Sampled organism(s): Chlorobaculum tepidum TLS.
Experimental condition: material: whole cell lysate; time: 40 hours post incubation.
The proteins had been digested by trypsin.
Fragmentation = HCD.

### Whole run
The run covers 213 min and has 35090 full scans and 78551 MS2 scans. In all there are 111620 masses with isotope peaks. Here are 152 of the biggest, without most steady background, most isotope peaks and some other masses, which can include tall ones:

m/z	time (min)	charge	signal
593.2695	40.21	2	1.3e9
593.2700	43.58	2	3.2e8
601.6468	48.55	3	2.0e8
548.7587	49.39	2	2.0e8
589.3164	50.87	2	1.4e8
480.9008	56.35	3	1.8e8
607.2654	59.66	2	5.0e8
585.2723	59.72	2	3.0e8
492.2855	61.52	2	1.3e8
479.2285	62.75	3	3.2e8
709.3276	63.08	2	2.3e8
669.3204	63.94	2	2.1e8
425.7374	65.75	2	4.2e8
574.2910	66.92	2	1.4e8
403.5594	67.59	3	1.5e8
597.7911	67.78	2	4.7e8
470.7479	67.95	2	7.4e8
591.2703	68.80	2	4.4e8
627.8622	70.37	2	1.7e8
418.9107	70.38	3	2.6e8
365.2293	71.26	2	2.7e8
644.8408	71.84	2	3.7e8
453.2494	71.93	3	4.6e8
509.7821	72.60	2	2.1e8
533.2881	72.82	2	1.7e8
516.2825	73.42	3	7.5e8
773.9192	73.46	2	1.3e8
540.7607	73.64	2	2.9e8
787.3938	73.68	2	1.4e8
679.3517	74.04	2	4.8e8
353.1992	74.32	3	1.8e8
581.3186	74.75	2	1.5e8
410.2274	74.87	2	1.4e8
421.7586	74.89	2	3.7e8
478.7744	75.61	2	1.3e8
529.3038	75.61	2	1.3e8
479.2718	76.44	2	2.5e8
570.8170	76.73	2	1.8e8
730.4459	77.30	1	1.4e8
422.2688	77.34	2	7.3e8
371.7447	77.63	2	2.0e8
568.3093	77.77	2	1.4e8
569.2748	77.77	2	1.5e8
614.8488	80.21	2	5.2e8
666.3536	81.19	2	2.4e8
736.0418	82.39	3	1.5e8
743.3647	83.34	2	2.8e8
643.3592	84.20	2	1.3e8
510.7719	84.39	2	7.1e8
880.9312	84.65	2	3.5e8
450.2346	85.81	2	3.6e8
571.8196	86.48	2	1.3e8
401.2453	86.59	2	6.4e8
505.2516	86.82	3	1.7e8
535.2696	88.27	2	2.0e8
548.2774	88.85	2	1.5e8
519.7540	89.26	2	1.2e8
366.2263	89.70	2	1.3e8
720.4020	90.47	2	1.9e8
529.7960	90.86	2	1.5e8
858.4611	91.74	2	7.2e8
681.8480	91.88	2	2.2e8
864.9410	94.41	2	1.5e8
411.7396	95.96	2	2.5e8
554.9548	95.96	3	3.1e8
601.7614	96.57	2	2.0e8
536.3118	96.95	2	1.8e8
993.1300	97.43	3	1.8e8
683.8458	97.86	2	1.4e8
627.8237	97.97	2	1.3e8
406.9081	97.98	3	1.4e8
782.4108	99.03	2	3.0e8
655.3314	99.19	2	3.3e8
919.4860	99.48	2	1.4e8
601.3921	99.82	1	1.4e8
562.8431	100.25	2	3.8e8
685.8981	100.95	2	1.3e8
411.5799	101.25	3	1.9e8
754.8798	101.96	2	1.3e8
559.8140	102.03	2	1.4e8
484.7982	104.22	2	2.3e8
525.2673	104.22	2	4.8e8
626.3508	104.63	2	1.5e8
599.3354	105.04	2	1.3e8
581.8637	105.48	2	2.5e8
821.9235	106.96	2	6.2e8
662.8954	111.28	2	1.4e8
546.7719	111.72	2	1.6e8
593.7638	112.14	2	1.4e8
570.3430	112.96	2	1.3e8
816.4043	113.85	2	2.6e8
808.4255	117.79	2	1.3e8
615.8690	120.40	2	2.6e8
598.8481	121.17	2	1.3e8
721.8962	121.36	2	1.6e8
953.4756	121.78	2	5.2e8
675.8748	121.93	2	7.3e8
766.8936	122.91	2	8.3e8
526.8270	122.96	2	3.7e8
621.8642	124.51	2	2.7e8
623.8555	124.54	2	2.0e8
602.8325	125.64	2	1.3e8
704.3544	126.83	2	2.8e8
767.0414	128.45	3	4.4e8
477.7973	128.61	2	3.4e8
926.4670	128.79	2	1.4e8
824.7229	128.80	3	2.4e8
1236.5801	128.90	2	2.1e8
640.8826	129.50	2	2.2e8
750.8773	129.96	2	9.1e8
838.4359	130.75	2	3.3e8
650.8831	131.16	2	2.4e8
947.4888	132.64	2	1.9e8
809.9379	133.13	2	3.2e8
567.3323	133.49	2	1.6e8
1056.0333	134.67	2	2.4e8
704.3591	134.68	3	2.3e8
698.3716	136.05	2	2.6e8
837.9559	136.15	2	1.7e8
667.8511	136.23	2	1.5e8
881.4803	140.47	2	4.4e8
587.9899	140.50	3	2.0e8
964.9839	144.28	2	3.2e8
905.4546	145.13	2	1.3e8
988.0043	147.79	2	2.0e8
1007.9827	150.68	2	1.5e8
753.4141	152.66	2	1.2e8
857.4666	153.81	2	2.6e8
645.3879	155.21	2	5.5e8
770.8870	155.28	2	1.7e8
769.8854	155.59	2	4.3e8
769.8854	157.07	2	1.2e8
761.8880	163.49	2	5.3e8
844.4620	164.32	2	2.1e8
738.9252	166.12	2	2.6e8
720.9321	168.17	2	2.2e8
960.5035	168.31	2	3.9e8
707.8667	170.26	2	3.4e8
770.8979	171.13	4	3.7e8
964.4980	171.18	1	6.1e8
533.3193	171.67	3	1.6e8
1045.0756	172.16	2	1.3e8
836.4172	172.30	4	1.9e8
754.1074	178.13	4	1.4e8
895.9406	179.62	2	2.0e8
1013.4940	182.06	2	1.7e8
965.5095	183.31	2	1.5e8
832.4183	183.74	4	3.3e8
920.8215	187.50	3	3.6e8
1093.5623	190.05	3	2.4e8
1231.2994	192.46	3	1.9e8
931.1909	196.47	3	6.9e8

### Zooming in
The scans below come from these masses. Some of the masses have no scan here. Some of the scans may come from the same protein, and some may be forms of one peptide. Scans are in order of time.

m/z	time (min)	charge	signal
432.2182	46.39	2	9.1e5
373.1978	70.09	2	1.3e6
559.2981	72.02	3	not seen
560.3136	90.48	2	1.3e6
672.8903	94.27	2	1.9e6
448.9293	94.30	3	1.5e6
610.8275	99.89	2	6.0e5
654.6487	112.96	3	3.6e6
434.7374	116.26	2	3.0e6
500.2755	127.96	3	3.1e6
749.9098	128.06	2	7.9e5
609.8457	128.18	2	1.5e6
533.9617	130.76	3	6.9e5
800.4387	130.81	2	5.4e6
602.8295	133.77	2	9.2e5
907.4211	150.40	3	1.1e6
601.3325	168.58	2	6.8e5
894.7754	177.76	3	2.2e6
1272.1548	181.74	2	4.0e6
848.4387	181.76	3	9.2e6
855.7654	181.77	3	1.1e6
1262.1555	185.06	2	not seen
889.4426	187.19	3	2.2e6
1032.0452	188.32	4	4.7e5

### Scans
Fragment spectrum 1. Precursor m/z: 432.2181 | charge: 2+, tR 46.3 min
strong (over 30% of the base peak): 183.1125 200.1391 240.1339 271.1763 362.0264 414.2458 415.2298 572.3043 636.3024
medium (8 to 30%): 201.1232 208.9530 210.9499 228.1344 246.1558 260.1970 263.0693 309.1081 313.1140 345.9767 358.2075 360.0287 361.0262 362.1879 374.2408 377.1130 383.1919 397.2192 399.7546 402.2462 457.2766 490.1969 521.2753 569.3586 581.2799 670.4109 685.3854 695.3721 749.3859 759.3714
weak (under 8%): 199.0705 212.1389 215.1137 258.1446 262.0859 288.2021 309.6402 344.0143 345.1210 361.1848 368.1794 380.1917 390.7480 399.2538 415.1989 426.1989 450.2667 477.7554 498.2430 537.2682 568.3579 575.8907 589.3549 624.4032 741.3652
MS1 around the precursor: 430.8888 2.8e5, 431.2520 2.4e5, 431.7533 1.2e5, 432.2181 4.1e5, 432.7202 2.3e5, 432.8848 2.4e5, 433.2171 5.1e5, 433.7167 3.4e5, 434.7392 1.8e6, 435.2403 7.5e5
Possible peptides:
- NLDM[+15.9949]NLK: confident
Source protein: 7-alpha-hydroxysteroid dehydrogenase (hdhA, Q8KDX4)
Fragment assignments: 200.1391: a2; 228.1344: b2; 260.1970: y2; 374.2408: y3; 377.1130: DM[+15.9949]N internal; 426.1989: b4-CH4SO; 457.2766: y4-CH4SO; 490.1969: b4; 521.2753: y4; 572.3043: y5-CH4SO; 636.3024: y5; 685.3854: y6-CH4SO; 749.3859: y6

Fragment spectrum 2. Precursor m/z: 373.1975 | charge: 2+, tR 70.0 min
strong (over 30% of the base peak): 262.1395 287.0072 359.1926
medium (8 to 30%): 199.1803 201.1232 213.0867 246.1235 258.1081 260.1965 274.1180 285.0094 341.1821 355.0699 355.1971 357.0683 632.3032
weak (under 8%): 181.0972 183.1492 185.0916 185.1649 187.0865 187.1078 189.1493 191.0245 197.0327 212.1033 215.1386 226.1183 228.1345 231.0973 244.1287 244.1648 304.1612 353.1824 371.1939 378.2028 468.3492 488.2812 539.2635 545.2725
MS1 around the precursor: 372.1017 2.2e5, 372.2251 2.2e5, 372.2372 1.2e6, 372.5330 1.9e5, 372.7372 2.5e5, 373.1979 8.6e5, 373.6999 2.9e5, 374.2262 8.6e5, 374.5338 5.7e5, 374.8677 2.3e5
Possible peptides: no peptide assigned

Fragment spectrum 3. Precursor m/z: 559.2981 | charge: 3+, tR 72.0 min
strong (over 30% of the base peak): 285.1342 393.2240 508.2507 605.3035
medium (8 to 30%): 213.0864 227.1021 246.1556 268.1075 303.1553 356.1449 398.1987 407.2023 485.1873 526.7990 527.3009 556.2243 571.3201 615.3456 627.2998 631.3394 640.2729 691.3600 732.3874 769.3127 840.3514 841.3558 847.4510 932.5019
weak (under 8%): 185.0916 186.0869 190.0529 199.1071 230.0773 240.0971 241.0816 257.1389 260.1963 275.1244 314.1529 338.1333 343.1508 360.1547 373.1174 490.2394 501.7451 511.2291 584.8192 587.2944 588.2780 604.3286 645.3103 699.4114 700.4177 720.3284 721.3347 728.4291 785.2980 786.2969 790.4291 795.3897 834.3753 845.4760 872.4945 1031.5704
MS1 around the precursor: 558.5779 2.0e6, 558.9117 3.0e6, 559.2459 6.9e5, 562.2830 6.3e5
Possible peptides:
- EQLHHVSITNEQIK: confident
Source protein: Magnesium-chelatase 67 kDa subunit (bchD, Q93SW0)
Fragment assignments: 240.0971: b2-H2O; 241.0816: b2-NH3; 260.1963: y2; 314.1529: b5-H2O^2; 407.2023: b7-H2O^2; 490.2394: b4-H2O; 508.2507: b4; 584.8192: y10^2; 627.2998: b5-H2O; 631.3394: y5; 645.3103: b5; 732.3874: y6; 845.4760: y7; 932.5019: y8; 1031.5704: y9
Apparently also in the isolation window: FHPEEEANDPDFAR [z=3] - 246.1556: y2; 285.1342: b2; 393.2240: y3; 511.2291: b4; 605.3035: y5; 640.2729: b5; 720.3284: y6; 769.3127: b6; 834.3753: y7; 840.3514: b7

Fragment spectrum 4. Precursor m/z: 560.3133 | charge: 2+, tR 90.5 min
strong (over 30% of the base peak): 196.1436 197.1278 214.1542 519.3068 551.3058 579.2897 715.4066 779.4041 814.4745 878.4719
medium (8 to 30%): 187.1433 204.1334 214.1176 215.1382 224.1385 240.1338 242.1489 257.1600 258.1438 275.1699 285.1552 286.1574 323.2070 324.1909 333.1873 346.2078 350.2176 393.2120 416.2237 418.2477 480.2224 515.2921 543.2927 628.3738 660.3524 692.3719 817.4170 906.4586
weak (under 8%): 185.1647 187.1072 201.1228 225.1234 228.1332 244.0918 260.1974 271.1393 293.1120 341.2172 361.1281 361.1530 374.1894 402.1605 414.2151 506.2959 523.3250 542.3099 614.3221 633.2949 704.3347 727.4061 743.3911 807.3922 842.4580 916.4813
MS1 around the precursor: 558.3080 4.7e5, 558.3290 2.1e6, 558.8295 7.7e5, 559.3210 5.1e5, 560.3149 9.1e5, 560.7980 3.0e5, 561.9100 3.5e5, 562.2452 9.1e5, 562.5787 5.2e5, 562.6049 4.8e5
Possible peptides:
- QIVSLVM[+15.9949]GTR: confident
Source protein: Magnesium-chelatase 67 kDa subunit (bchD, Q93SW0)
Fragment assignments: 214.1542: a2; 224.1385: b2-H2O; 225.1234: b2-NH3; 242.1489: b2; 323.2070: b3-H2O; 324.1909: b3-NH3; 333.1873: y3; 341.2172: b3; 416.2237: y4-CH4SO; 480.2224: y4; 515.2921: y5-CH4SO; 523.3250: b5-H2O; 551.3058: p-H2O^2; 579.2897: y5; 628.3738: y6-CH4SO; 692.3719: y6; 715.4066: y7-CH4SO; 779.4041: y7; 814.4745: y8-CH4SO; 878.4719: y8

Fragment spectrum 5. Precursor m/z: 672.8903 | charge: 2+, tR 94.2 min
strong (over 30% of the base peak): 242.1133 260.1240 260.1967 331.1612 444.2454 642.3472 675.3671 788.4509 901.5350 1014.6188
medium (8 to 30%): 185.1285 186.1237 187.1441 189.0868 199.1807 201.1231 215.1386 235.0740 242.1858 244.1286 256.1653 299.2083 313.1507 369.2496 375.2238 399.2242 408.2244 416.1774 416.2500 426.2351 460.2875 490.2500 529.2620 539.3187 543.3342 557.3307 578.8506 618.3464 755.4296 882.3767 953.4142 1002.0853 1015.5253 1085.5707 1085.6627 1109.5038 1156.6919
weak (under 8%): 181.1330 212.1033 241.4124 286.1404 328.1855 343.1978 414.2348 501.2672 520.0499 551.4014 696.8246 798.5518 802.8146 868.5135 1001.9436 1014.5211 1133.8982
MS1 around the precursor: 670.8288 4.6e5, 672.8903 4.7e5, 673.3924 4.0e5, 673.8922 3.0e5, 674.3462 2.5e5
Possible peptides:
- STAALIIGKDDIK: confident
Source protein: Magnesium-chelatase 67 kDa subunit (bchD, Q93SW0)
Fragment assignments: 185.1285: AL internal; 186.1237: GK internal; 189.0868: b2; 242.1133: b3-H2O; 242.1858: y2-H2O; 244.1286: KD internal; 256.1653: AAL internal; 260.1240: b3; 260.1967: y2; 299.2083: IGK internal; 313.1507: b4-H2O; 331.1612: b4; 369.2496: AALI internal; 375.2238: y3; 414.2348: IGKD internal; 416.1774: GKDD internal; 416.2500: a5; 426.2351: b5-H2O; 444.2454: b5; 490.2500: y4; 539.3187: b6-H2O; 543.3342: y10^2; 557.3307: b6; 578.8506: y11^2; 618.3464: y5; 675.3671: y6; 788.4509: y7; 901.5350: y8; 1014.6188: y9; 1085.6627: y10; 1156.6919: y11

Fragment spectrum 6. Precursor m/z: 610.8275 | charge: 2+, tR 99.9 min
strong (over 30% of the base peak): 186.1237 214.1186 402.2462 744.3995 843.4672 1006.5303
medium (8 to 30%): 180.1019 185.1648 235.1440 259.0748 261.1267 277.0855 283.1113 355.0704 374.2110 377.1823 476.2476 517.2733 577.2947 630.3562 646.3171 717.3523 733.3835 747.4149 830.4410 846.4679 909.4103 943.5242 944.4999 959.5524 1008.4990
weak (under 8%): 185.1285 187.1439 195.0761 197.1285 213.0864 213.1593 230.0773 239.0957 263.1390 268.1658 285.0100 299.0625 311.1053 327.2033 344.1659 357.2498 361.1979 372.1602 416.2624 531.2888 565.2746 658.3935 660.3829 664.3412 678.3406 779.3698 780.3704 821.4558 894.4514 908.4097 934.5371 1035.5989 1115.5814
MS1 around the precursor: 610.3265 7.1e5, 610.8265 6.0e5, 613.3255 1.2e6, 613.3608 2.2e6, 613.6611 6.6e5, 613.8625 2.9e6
Possible peptides:
- NVYVNLDGVAR with an M+1 precursor: probable
Source protein: Uncharacterized protein (CT0828, Q8KE62)
Fragment assignments: 186.1237: a2; 214.1186: b2; 235.1440: VY-CO internal; 263.1390: VY internal; 327.2033: VNL internal; 377.1823: b3; 402.2462: y4; 476.2476: b4; 517.2733: y5; 630.3562: y6; 744.3995: y7; 843.4672: y8; 1006.5303: y9
Apparently also in the isolation window: EM[+15.9949]ILADDIAGR [z=2] - 277.0855: b2; 416.2624: y4; 531.2888: y5; 646.3171: y6; 717.3523: y7; 830.4410: y8; 943.5242: y9

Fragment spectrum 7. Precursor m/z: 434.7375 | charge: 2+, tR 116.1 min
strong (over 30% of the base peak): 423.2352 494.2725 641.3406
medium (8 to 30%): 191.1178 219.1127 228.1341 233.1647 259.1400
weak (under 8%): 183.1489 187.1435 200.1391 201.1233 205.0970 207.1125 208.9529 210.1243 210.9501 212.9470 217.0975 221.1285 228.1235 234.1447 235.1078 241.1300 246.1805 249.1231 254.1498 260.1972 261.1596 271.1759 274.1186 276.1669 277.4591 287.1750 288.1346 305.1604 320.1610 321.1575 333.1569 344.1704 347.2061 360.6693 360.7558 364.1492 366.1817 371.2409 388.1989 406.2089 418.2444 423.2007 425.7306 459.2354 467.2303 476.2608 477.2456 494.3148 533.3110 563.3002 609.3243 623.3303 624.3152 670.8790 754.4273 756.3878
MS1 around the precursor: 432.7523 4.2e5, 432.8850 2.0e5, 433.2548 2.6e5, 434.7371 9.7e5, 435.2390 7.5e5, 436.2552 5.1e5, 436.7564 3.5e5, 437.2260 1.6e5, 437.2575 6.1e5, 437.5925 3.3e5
Possible peptides:
- GGIFAFTR: confident
Source protein: 7-alpha-hydroxysteroid dehydrogenase (hdhA, Q8KDX4)
Fragment assignments: 191.1178: FA-CO internal; 200.1391: a3; 210.1243: b3-H2O; 219.1127: FA internal; 221.1285: FT-CO internal; 228.1341: b3; 233.1647: IF-CO internal; 249.1231: FT internal; 259.1400: y2-NH3; 261.1596: IF internal; 276.1669: y2; 320.1610: AFT internal; 366.1817: FAF internal; 406.2089: y3-NH3; 423.2352: y3; 425.7306: p-H2O^2; 467.2303: FAFT internal; 476.2608: y4-H2O; 477.2456: y4-NH3; 494.2725: y4; 623.3303: y5-H2O; 624.3152: y5-NH3; 641.3406: y5; 754.4273: y6

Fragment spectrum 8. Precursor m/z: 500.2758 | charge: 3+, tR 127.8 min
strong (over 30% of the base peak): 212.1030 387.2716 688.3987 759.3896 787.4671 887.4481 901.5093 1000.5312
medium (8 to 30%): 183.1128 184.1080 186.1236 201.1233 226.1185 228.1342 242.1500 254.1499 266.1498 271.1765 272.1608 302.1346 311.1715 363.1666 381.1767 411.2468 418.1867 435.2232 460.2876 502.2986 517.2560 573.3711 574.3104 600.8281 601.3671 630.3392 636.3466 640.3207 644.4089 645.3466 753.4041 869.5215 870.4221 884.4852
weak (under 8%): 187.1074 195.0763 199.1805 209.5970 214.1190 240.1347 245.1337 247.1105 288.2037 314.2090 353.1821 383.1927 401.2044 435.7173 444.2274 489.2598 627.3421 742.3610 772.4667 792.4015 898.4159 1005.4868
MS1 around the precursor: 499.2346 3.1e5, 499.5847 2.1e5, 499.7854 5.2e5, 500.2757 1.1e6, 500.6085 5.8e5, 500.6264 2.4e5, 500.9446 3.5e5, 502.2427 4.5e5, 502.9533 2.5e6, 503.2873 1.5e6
Possible peptides:
- GAVASLLQNAYVHR: confident
Source protein: Magnesium-chelatase 67 kDa subunit (bchD, Q93SW0)
Fragment assignments: 228.1342: b3; 242.1500: AVA internal; 254.1499: ASL-H2O internal; 272.1608: ASL internal; 314.2090: SLL internal; 411.2468: y3; 435.7173: y7-NH3^2; 444.2274: y7^2; 574.3104: y4; 600.8281: y10^2; 627.3421: y11-H2O^2; 636.3466: y11^2; 645.3466: y5; 742.3610: y6-NH3; 759.3896: y6; 870.4221: y7-NH3; 887.4481: y7; 1000.5312: y8
Apparently also in the isolation window: RNM[+15.9949]VLPQALATLR [z=3] - 288.2037: y2; 418.1867: b3; 460.2876: y4; 517.2560: b4; 573.3711: y5; 630.3392: b5; 644.4089: y6; 772.4667: y7; 869.5215: y8

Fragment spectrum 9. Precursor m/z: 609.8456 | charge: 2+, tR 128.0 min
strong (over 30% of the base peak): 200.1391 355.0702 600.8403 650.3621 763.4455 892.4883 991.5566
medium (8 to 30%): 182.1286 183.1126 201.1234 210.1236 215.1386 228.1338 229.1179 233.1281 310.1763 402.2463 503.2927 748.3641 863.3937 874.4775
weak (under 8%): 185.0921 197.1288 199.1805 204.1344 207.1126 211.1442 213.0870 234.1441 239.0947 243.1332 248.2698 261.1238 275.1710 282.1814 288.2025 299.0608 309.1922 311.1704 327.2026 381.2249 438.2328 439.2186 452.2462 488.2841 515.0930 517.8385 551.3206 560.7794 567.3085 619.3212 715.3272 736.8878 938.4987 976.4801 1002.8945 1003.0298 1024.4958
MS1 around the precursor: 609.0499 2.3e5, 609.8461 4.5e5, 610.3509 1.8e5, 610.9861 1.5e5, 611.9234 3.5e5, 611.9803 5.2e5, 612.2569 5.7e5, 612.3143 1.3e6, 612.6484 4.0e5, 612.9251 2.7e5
Possible peptides:
- QVVELFTNIR: confident
Source protein: 7-alpha-hydroxysteroid dehydrogenase (hdhA, Q8KDX4)
Fragment assignments: 200.1391: a2; 201.1234: VE-CO internal; 210.1236: b2-H2O; 228.1338: b2; 229.1179: VE internal; 288.2025: y2; 309.1922: b3-H2O; 310.1763: b3-NH3; 327.2026: b3; 402.2463: y3; 438.2328: b4-H2O; 439.2186: b4-NH3; 503.2927: y4; 551.3206: b5-H2O; 600.8403: p-H2O^2; 650.3621: y5; 763.4455: y6; 874.4775: y7-H2O; 892.4883: y7; 991.5566: y8
Apparently also in the isolation window: ELLDEMAELR [z=2] - 243.1332: b2; 488.2841: y4; 619.3212: y5; 748.3641: y6; 863.3937: y7; 976.4801: y8

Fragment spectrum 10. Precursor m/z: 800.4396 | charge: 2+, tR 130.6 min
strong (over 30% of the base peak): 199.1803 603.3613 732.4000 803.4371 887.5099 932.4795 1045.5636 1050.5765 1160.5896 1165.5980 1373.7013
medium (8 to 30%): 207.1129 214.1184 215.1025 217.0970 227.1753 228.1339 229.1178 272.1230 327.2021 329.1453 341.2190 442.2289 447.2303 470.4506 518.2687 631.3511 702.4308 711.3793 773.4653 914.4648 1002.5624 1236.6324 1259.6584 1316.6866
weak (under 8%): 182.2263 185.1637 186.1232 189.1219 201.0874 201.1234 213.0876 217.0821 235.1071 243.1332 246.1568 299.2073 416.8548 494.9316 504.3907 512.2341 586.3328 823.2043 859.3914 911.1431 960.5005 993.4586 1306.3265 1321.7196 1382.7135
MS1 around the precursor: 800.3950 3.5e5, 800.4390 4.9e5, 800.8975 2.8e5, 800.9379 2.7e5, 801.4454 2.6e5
Possible peptides:
- LIGGVDLEATLASGQR: confident
Source protein: Magnesium-chelatase 67 kDa subunit (bchD, Q93SW0)
Fragment assignments: 199.1803: a2; 201.0874: EA internal; 201.1234: DL-CO internal; 214.1184: GGV internal; 215.1025: VD internal; 227.1753: b2; 228.1339: IGG internal; 229.1178: DL internal; 243.1332: LE internal; 272.1230: GVD internal; 327.2021: IGGV internal; 329.1453: GGVD internal; 341.2190: b4; 447.2303: y4; 518.2687: y5; 631.3511: y6; 732.4000: y7; 803.4371: y8; 914.4648: y9-H2O; 932.4795: y9; 1045.5636: y10; 1160.5896: y11; 1259.6584: y12; 1316.6866: y13; 1373.7013: y14
Apparently also in the isolation window: FSEADYNAVPIFAR [z=2] - 235.1071: b2; 246.1568: y2; 603.3613: y5; 702.4308: y6; 773.4653: y7; 887.5099: y8; 1050.5765: y9; 1165.5980: y10; 1236.6324: y11

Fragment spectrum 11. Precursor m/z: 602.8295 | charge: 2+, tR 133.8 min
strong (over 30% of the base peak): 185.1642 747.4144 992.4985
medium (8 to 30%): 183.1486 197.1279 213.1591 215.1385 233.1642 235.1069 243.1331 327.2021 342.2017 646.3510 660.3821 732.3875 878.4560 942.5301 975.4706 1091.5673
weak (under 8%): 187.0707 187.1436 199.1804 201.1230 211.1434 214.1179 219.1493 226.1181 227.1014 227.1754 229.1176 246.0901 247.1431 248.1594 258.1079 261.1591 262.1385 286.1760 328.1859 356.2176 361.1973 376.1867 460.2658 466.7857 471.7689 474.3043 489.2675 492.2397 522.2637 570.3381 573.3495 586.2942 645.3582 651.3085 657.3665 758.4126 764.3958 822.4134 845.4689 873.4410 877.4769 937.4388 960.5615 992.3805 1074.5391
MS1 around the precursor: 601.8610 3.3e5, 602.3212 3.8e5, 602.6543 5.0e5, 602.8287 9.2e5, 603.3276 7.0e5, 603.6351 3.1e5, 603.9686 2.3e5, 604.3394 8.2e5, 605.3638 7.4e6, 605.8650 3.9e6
Possible peptides:
- IVNMSSLVWR: confident
Source protein: 7-alpha-hydroxysteroid dehydrogenase (hdhA, Q8KDX4)
Fragment assignments: 185.1642: a2; 201.1230: SL internal; 213.1591: b2; 214.1179: VN internal; 246.0901: NM internal; 327.2021: b3; 361.1973: y2; 460.2658: y3; 573.3495: y4; 660.3821: y5; 747.4144: y6; 878.4560: y7; 975.4706: y8-NH3; 992.4985: y8; 1074.5391: y9-NH3; 1091.5673: y9
Apparently also in the isolation window: DFPLSVEELR [z=2] - 645.3582: y5; 732.3875: y6; 845.4689: y7; 942.5301: y8

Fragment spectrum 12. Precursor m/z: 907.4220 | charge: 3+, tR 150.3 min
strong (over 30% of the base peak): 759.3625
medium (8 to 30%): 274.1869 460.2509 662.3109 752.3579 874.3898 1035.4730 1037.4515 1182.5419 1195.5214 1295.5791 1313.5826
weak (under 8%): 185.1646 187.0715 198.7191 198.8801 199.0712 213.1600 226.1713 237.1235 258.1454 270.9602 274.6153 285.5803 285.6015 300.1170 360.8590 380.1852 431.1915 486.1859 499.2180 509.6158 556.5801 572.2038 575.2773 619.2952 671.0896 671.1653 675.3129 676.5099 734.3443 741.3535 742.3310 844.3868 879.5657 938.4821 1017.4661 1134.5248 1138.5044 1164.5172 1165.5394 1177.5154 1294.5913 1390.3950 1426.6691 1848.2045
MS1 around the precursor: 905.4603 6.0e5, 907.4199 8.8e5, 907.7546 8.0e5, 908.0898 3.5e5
Possible peptides:
- EGLSEVHPADFMLVGTYDPSDGEVR: confident
Source protein: Magnesium-chelatase 67 kDa subunit (bchD, Q93SW0)
Fragment assignments: 185.1646: LV-CO internal; 187.0715: b2; 213.1600: LV internal; 258.1454: GLS internal; 274.1869: y2; 300.1170: DPS internal; 380.1852: y7^2; 431.1915: PADF internal; 460.2509: y4; 486.1859: PSDGE internal; 575.2773: y5; 662.3109: y6; 675.3129: PADFML internal; 734.3443: b7-H2O; 741.3535: y7-H2O; 742.3310: y7-NH3; 752.3579: b7; 759.3625: y7; 874.3898: y8; 1017.4661: b10-H2O; 1035.4730: b10; 1037.4515: y9; 1138.5044: y10; 1177.5154: y11-H2O; 1182.5419: b11; 1195.5214: y11; 1294.5913: y12; 1295.5791: b12-H2O; 1313.5826: b12; 1426.6691: b13

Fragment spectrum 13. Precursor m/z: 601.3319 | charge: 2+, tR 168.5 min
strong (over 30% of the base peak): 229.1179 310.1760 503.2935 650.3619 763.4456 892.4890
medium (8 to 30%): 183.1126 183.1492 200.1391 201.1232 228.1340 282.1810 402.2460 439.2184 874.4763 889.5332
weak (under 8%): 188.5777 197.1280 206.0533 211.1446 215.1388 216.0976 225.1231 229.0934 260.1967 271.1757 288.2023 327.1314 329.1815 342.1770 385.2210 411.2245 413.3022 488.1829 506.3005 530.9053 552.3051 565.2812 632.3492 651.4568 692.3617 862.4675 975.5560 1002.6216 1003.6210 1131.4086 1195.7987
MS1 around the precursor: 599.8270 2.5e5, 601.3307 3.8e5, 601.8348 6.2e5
Against scan 9, this peptide measures about 17.03 Da lighter. Recurring here: scan 9's y2, y3, y4, y5, y6 and y7. Moved by the same mass: that scan's b3 to 310.1760.
Possible peptides:
- [-17.0265]-QVVELFTNIR: confident
Source protein: 7-alpha-hydroxysteroid dehydrogenase (hdhA, Q8KDX4)
Fragment assignments: 183.1126: a2; 200.1391: NI-CO internal; 201.1232: VE-CO internal; 216.0976: TN internal; 228.1340: NI internal; 229.1179: VE internal; 271.1757: y2-NH3; 282.1810: a3; 288.2023: y2; 310.1760: b3; 329.1815: TNI internal; 385.2210: y3-NH3; 402.2460: y3; 411.2245: a4; 439.2184: b4; 503.2935: y4; 552.3051: b5; 632.3492: y5-H2O; 650.3619: y5; 763.4456: y6; 874.4763: y7-H2O; 892.4890: y7

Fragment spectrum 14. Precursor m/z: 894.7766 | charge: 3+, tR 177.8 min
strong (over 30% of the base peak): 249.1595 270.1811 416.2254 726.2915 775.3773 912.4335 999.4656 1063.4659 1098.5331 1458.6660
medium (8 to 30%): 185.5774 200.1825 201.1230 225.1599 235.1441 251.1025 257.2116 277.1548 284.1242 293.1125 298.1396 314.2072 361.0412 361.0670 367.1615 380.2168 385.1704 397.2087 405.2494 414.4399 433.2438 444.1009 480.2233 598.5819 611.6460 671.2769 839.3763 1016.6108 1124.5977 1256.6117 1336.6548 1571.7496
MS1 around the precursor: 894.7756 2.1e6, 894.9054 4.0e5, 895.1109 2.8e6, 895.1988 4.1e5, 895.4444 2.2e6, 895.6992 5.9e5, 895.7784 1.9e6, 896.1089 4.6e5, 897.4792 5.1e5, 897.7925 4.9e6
Possible peptides:
- GVLYVDSLSLLDSSAVSHIMDAM[+15.9949]SR: probable
Source protein: Magnesium-chelatase 67 kDa subunit (bchD, Q93SW0)
Fragment assignments: 270.1811: b3; 314.2072: LSL internal; 405.2494: a4; 416.2254: y4-CH4SO; 433.2438: b4; 480.2233: y4; 726.2915: y6; 775.3773: y7-CH4SO; 839.3763: y7; 912.4335: y8-CH4SO; 999.4656: y9-CH4SO; 1063.4659: y9; 1098.5331: y10-CH4SO; 1256.6117: y12-CH4SO; 1458.6660: y14-CH4SO; 1571.7496: y15-CH4SO

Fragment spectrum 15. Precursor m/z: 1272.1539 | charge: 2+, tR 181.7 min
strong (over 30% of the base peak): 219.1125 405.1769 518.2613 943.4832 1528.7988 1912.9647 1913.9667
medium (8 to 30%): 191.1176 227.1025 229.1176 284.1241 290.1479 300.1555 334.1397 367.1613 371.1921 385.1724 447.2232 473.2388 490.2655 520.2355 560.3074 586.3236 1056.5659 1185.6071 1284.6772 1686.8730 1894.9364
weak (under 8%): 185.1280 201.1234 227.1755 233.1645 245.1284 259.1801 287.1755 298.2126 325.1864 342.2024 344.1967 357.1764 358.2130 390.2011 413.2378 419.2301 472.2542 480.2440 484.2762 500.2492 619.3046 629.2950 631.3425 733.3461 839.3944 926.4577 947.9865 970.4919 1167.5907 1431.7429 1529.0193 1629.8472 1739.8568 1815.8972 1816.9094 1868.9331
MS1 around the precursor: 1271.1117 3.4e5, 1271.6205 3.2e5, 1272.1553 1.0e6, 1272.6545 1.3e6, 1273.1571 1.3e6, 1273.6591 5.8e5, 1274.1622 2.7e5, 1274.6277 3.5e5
Possible peptides:
- AFADILPEGTPFVELPLNVTEDR: confident
Source protein: Magnesium-chelatase 67 kDa subunit (bchD, Q93SW0)
Fragment assignments: 191.1176: a2; 201.1234: VT internal; 219.1125: b2; 227.1025: PE internal; 227.1755: IL internal; 229.1176: DI internal; 245.1284: PF internal; 284.1241: PEG internal; 290.1479: b3; 300.1555: ADI internal; 325.1864: PLN internal; 334.1397: FAD internal; 342.2024: DIL internal; 344.1967: PFV internal; 385.1724: PEGT internal; 405.1769: b4; 413.2378: ADIL internal; 447.2232: FADI internal; 473.2388: PFVE internal; 490.2655: a5; 500.2492: b5-H2O; 518.2613: b5; 520.2355: y4; 586.3236: PFVEL internal; 619.3046: y5; 629.2950: PEGTPF internal; 631.3425: b6; 733.3461: y6; 926.4577: y8-NH3; 943.4832: y8; 947.9865: y17-H2O^2; 1056.5659: y9; 1167.5907: y10-H2O; 1185.6071: y10; 1284.6772: y11; 1431.7429: y12; 1528.7988: y13; 1629.8472: y14; 1686.8730: y15; 1815.8972: y16; 1816.9094: y16 isotope; 1894.9364: y17-H2O; 1912.9647: y17; 1913.9667: y17 isotope

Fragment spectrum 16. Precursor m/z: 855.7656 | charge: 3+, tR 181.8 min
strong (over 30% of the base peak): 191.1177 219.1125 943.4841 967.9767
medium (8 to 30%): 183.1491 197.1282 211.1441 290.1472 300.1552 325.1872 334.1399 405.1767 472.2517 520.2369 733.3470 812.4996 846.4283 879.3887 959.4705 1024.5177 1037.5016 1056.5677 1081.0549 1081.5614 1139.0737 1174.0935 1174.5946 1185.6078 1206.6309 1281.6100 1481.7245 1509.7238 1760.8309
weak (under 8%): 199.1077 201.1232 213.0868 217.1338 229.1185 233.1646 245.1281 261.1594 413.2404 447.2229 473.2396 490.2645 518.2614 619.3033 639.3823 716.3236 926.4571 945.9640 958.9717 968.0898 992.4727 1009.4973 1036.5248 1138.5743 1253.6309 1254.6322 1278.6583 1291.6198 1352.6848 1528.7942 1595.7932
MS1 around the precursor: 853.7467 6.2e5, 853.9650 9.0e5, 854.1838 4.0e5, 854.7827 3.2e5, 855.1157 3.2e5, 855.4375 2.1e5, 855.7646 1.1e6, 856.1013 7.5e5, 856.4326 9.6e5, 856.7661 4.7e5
Relative to scan 15, this peptide measures about 21.98 Da heavier. Shared peaks include scan 15's b5, y4, y5, y6, y8, y9, y10 and y13.
Possible peptides:
- AFADILPEGTPFVELPLNVTEDR with a sodium ion in place of a proton (+21.982 Da); the site is not settled: probable
Source protein: Magnesium-chelatase 67 kDa subunit (bchD, Q93SW0)
Fragment assignments: 183.1491: LP-CO internal; 191.1177: a2; 199.1077: TP internal; 201.1232: VT internal; 211.1441: LP internal; 217.1338: PF-CO internal; 219.1125: b2; 229.1185: DI internal; 245.1281: PF internal; 290.1472: b3; 300.1552: ADI internal; 325.1872: PLN internal; 334.1399: FAD internal; 405.1767: b4; 413.2404: ADIL internal; 447.2229: FADI internal; 473.2396: PFVE internal; 490.2645: a5; 518.2614: b5; 520.2369: y4; 619.3033: y5; 716.3236: y6-NH3; 733.3470: y6; 846.4283: y7; 926.4571: y8-NH3; 943.4841: y8; 958.9717: y17-H2O^2; 959.4705: y17-NH3^2; 967.9767: y17^2; 1024.5177: y18^2; 1056.5677: y9; 1081.0549: y19^2; 1081.5614: y19^2 isotope; 1138.5743: y20^2; 1139.0737: y20^2 isotope; 1174.0935: y21^2; 1174.5946: y21^2 isotope; 1185.6078: y10; 1281.6100: b12; 1481.7245: a14; 1509.7238: b14; 1528.7942: y13

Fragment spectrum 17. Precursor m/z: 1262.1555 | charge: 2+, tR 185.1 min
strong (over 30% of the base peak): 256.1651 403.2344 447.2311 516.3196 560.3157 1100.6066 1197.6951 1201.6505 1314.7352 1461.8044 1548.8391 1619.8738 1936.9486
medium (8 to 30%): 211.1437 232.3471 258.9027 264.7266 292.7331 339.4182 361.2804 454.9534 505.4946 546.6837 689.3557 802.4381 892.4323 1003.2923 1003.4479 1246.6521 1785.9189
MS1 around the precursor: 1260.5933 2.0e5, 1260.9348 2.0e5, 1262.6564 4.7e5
Possible peptides:
- AALFLASDDASFITGQILEISGGAR: confident
Source protein: 7-alpha-hydroxysteroid dehydrogenase (hdhA, Q8KDX4)
Fragment assignments: 256.1651: b3; 403.2344: b4; 447.2311: y5; 516.3196: b5; 560.3157: y6; 689.3557: y7; 802.4381: y8; 1100.6066: y11; 1201.6505: y12; 1314.7352: y13; 1461.8044: y14; 1548.8391: y15; 1619.8738: y16; 1936.9486: y19

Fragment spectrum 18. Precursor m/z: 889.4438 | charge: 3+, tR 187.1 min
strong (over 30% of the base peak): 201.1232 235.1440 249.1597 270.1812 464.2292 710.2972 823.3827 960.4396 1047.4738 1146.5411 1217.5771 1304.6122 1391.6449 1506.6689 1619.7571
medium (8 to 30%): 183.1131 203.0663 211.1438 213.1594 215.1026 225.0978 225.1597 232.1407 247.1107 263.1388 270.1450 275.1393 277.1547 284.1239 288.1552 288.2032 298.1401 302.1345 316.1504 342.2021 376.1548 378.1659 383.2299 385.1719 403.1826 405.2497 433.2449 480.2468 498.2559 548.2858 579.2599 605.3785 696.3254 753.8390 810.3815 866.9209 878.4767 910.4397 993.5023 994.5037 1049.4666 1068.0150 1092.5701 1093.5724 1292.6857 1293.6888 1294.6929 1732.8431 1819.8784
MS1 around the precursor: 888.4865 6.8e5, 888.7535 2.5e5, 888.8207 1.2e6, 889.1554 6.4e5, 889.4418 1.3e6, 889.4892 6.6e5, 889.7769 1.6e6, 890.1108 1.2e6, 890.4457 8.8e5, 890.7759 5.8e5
Relative to scan 14, the neutral mass is about 16.00 Da lighter. Shared peaks include that scan's b3 and b4. Moved by the same mass: that scan's y4 to 464.2292, y6 to 710.2972, y7 to 823.3827, y9 to 1047.4738.
Possible peptides:
- GVLYVDSLSLLDSSAVSHIMDAMSR: confident
Source protein: Magnesium-chelatase 67 kDa subunit (bchD, Q93SW0)
Fragment assignments: 183.1131: SL-H2O internal; 201.1232: SL internal; 203.0663: DS internal; 213.1594: VL internal; 215.1026: VD internal; 225.0978: SH internal; 235.1440: YV-CO internal; 249.1597: LY-CO internal; 263.1388: YV internal; 270.1450: SLS-H2O internal; 270.1812: b3; 277.1547: LY internal; 284.1239: VDS-H2O internal; 288.1552: SLS internal; 298.1401: DSL-H2O internal; 302.1345: VDS internal; 316.1504: DSL internal; 342.2021: LLD internal; 378.1659: YVD internal; 403.1826: DSLS internal; 405.2497: a4; 433.2449: b4; 464.2292: y4; 579.2599: y5; 696.3254: y13^2; 710.2972: y6; 753.8390: y14^2; 810.3815: y15^2; 823.3827: y7; 866.9209: y16^2; 910.4397: y17^2; 960.4396: y8; 1047.4738: y9; 1068.0150: y20^2; 1146.5411: y10; 1217.5771: y11; 1304.6122: y12; 1391.6449: y13; 1506.6689: y14; 1619.7571: y15; 1732.8431: y16; 1819.8784: y17
Apparently also in the isolation window: VM[+15.9949]EFLKPLGLNISLVDASDLFLGR [z=3] - 232.1407: y2; 247.1107: b2; 376.1548: b3; 605.3785: y5; 878.4767: y8; 993.5023: y9; 1092.5701: y10; 1292.6857: y12

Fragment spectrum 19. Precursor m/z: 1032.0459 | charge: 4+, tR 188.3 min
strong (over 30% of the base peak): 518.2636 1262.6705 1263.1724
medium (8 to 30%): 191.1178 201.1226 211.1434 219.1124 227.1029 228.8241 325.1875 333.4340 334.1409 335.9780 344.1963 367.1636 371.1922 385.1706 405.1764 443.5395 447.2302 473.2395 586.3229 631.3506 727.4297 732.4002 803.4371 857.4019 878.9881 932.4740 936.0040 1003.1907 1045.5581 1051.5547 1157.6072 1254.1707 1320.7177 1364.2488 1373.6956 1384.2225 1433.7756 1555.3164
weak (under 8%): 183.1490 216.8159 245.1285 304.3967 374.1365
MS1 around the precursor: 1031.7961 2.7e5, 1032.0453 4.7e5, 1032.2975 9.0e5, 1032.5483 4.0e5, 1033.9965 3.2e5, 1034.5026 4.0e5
Possible peptides:
- AFADILPEGTPFVELPLNVTEDRLIGGVDLEATLASGQR with an M+1 precursor: probable
Source protein: Magnesium-chelatase 67 kDa subunit (bchD, Q93SW0)
Fragment assignments: 183.1490: LP-CO internal; 191.1178: a2; 201.1226: VT internal; 211.1434: LP internal; 219.1124: b2; 227.1029: PE internal; 245.1285: PF internal; 325.1875: PLN internal; 334.1409: FAD internal; 344.1963: PFV internal; 385.1706: PEGT internal; 405.1764: b4; 447.2302: y4; 473.2395: PFVE internal; 518.2636: b5; 586.3229: PFVEL internal; 631.3506: b6; 732.4002: y7; 803.4371: y8; 932.4740: y9; 936.0040: y18^2; 1045.5581: y10; 1157.6072: y22^2; 1254.1707: y24-NH3^2; 1262.6705: y24^2; 1263.1724: b23^2; 1373.6956: y14; 1555.3164: y29^2

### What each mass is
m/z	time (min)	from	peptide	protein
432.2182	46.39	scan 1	NLDM[+15.9949]NLK	hdhA
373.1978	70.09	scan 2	unknown	-
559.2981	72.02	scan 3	EQLHHVSITNEQIK	bchD
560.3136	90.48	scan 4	QIVSLVM[+15.9949]GTR	bchD
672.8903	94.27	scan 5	STAALIIGKDDIK	bchD
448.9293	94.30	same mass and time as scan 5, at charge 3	STAALIIGKDDIK	bchD
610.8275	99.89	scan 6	NVYVNLDGVAR with an M+1 precursor	Uncharacterized protein (Q8KE62)
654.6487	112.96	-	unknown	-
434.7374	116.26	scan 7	GGIFAFTR	hdhA
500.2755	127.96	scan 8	GAVASLLQNAYVHR	bchD
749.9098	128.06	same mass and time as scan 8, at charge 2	GAVASLLQNAYVHR	bchD
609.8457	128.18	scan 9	QVVELFTNIR	hdhA
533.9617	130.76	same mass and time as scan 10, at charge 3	LIGGVDLEATLASGQR	bchD
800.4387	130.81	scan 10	LIGGVDLEATLASGQR	bchD
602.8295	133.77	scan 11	IVNMSSLVWR	hdhA
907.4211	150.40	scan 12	EGLSEVHPADFMLVGTYDPSDGEVR	bchD
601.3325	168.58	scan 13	[-17.0265]-QVVELFTNIR	hdhA
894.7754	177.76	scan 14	GVLYVDSLSLLDSSAVSHIMDAM[+15.9949]SR	bchD
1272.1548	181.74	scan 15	AFADILPEGTPFVELPLNVTEDR	bchD
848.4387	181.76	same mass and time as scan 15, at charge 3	AFADILPEGTPFVELPLNVTEDR	bchD
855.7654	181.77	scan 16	AFADILPEGTPFVELPLNVTEDR and a sodium ion in place of a proton (+21.982 Da), position not fixed by the fragments	bchD
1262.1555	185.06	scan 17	AALFLASDDASFITGQILEISGGAR	hdhA
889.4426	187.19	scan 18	GVLYVDSLSLLDSSAVSHIMDAMSR	bchD
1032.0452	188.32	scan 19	AFADILPEGTPFVELPLNVTEDRLIGGVDLEATLASGQR with an M+1 precursor	bchD

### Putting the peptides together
- Scans 1, 7, 9, 11, 13 and 17: 5 peptides of 7-alpha-hydroxysteroid dehydrogenase (hdhA, Q8KDX4). These scans cover residues 68-77, 111-117, 138-147, 160-167 and 227-251 of its 252 residues.
- Scans 3, 4, 5, 8, 10, 12, 14, 15, 16, 18 and 19: 9 peptides of Magnesium-chelatase 67 kDa subunit (bchD, Q93SW0). These scans cover residues 45-83, 96-120, 128-152, 176-185, 206-219, 409-421 and 453-466 of its 620 residues.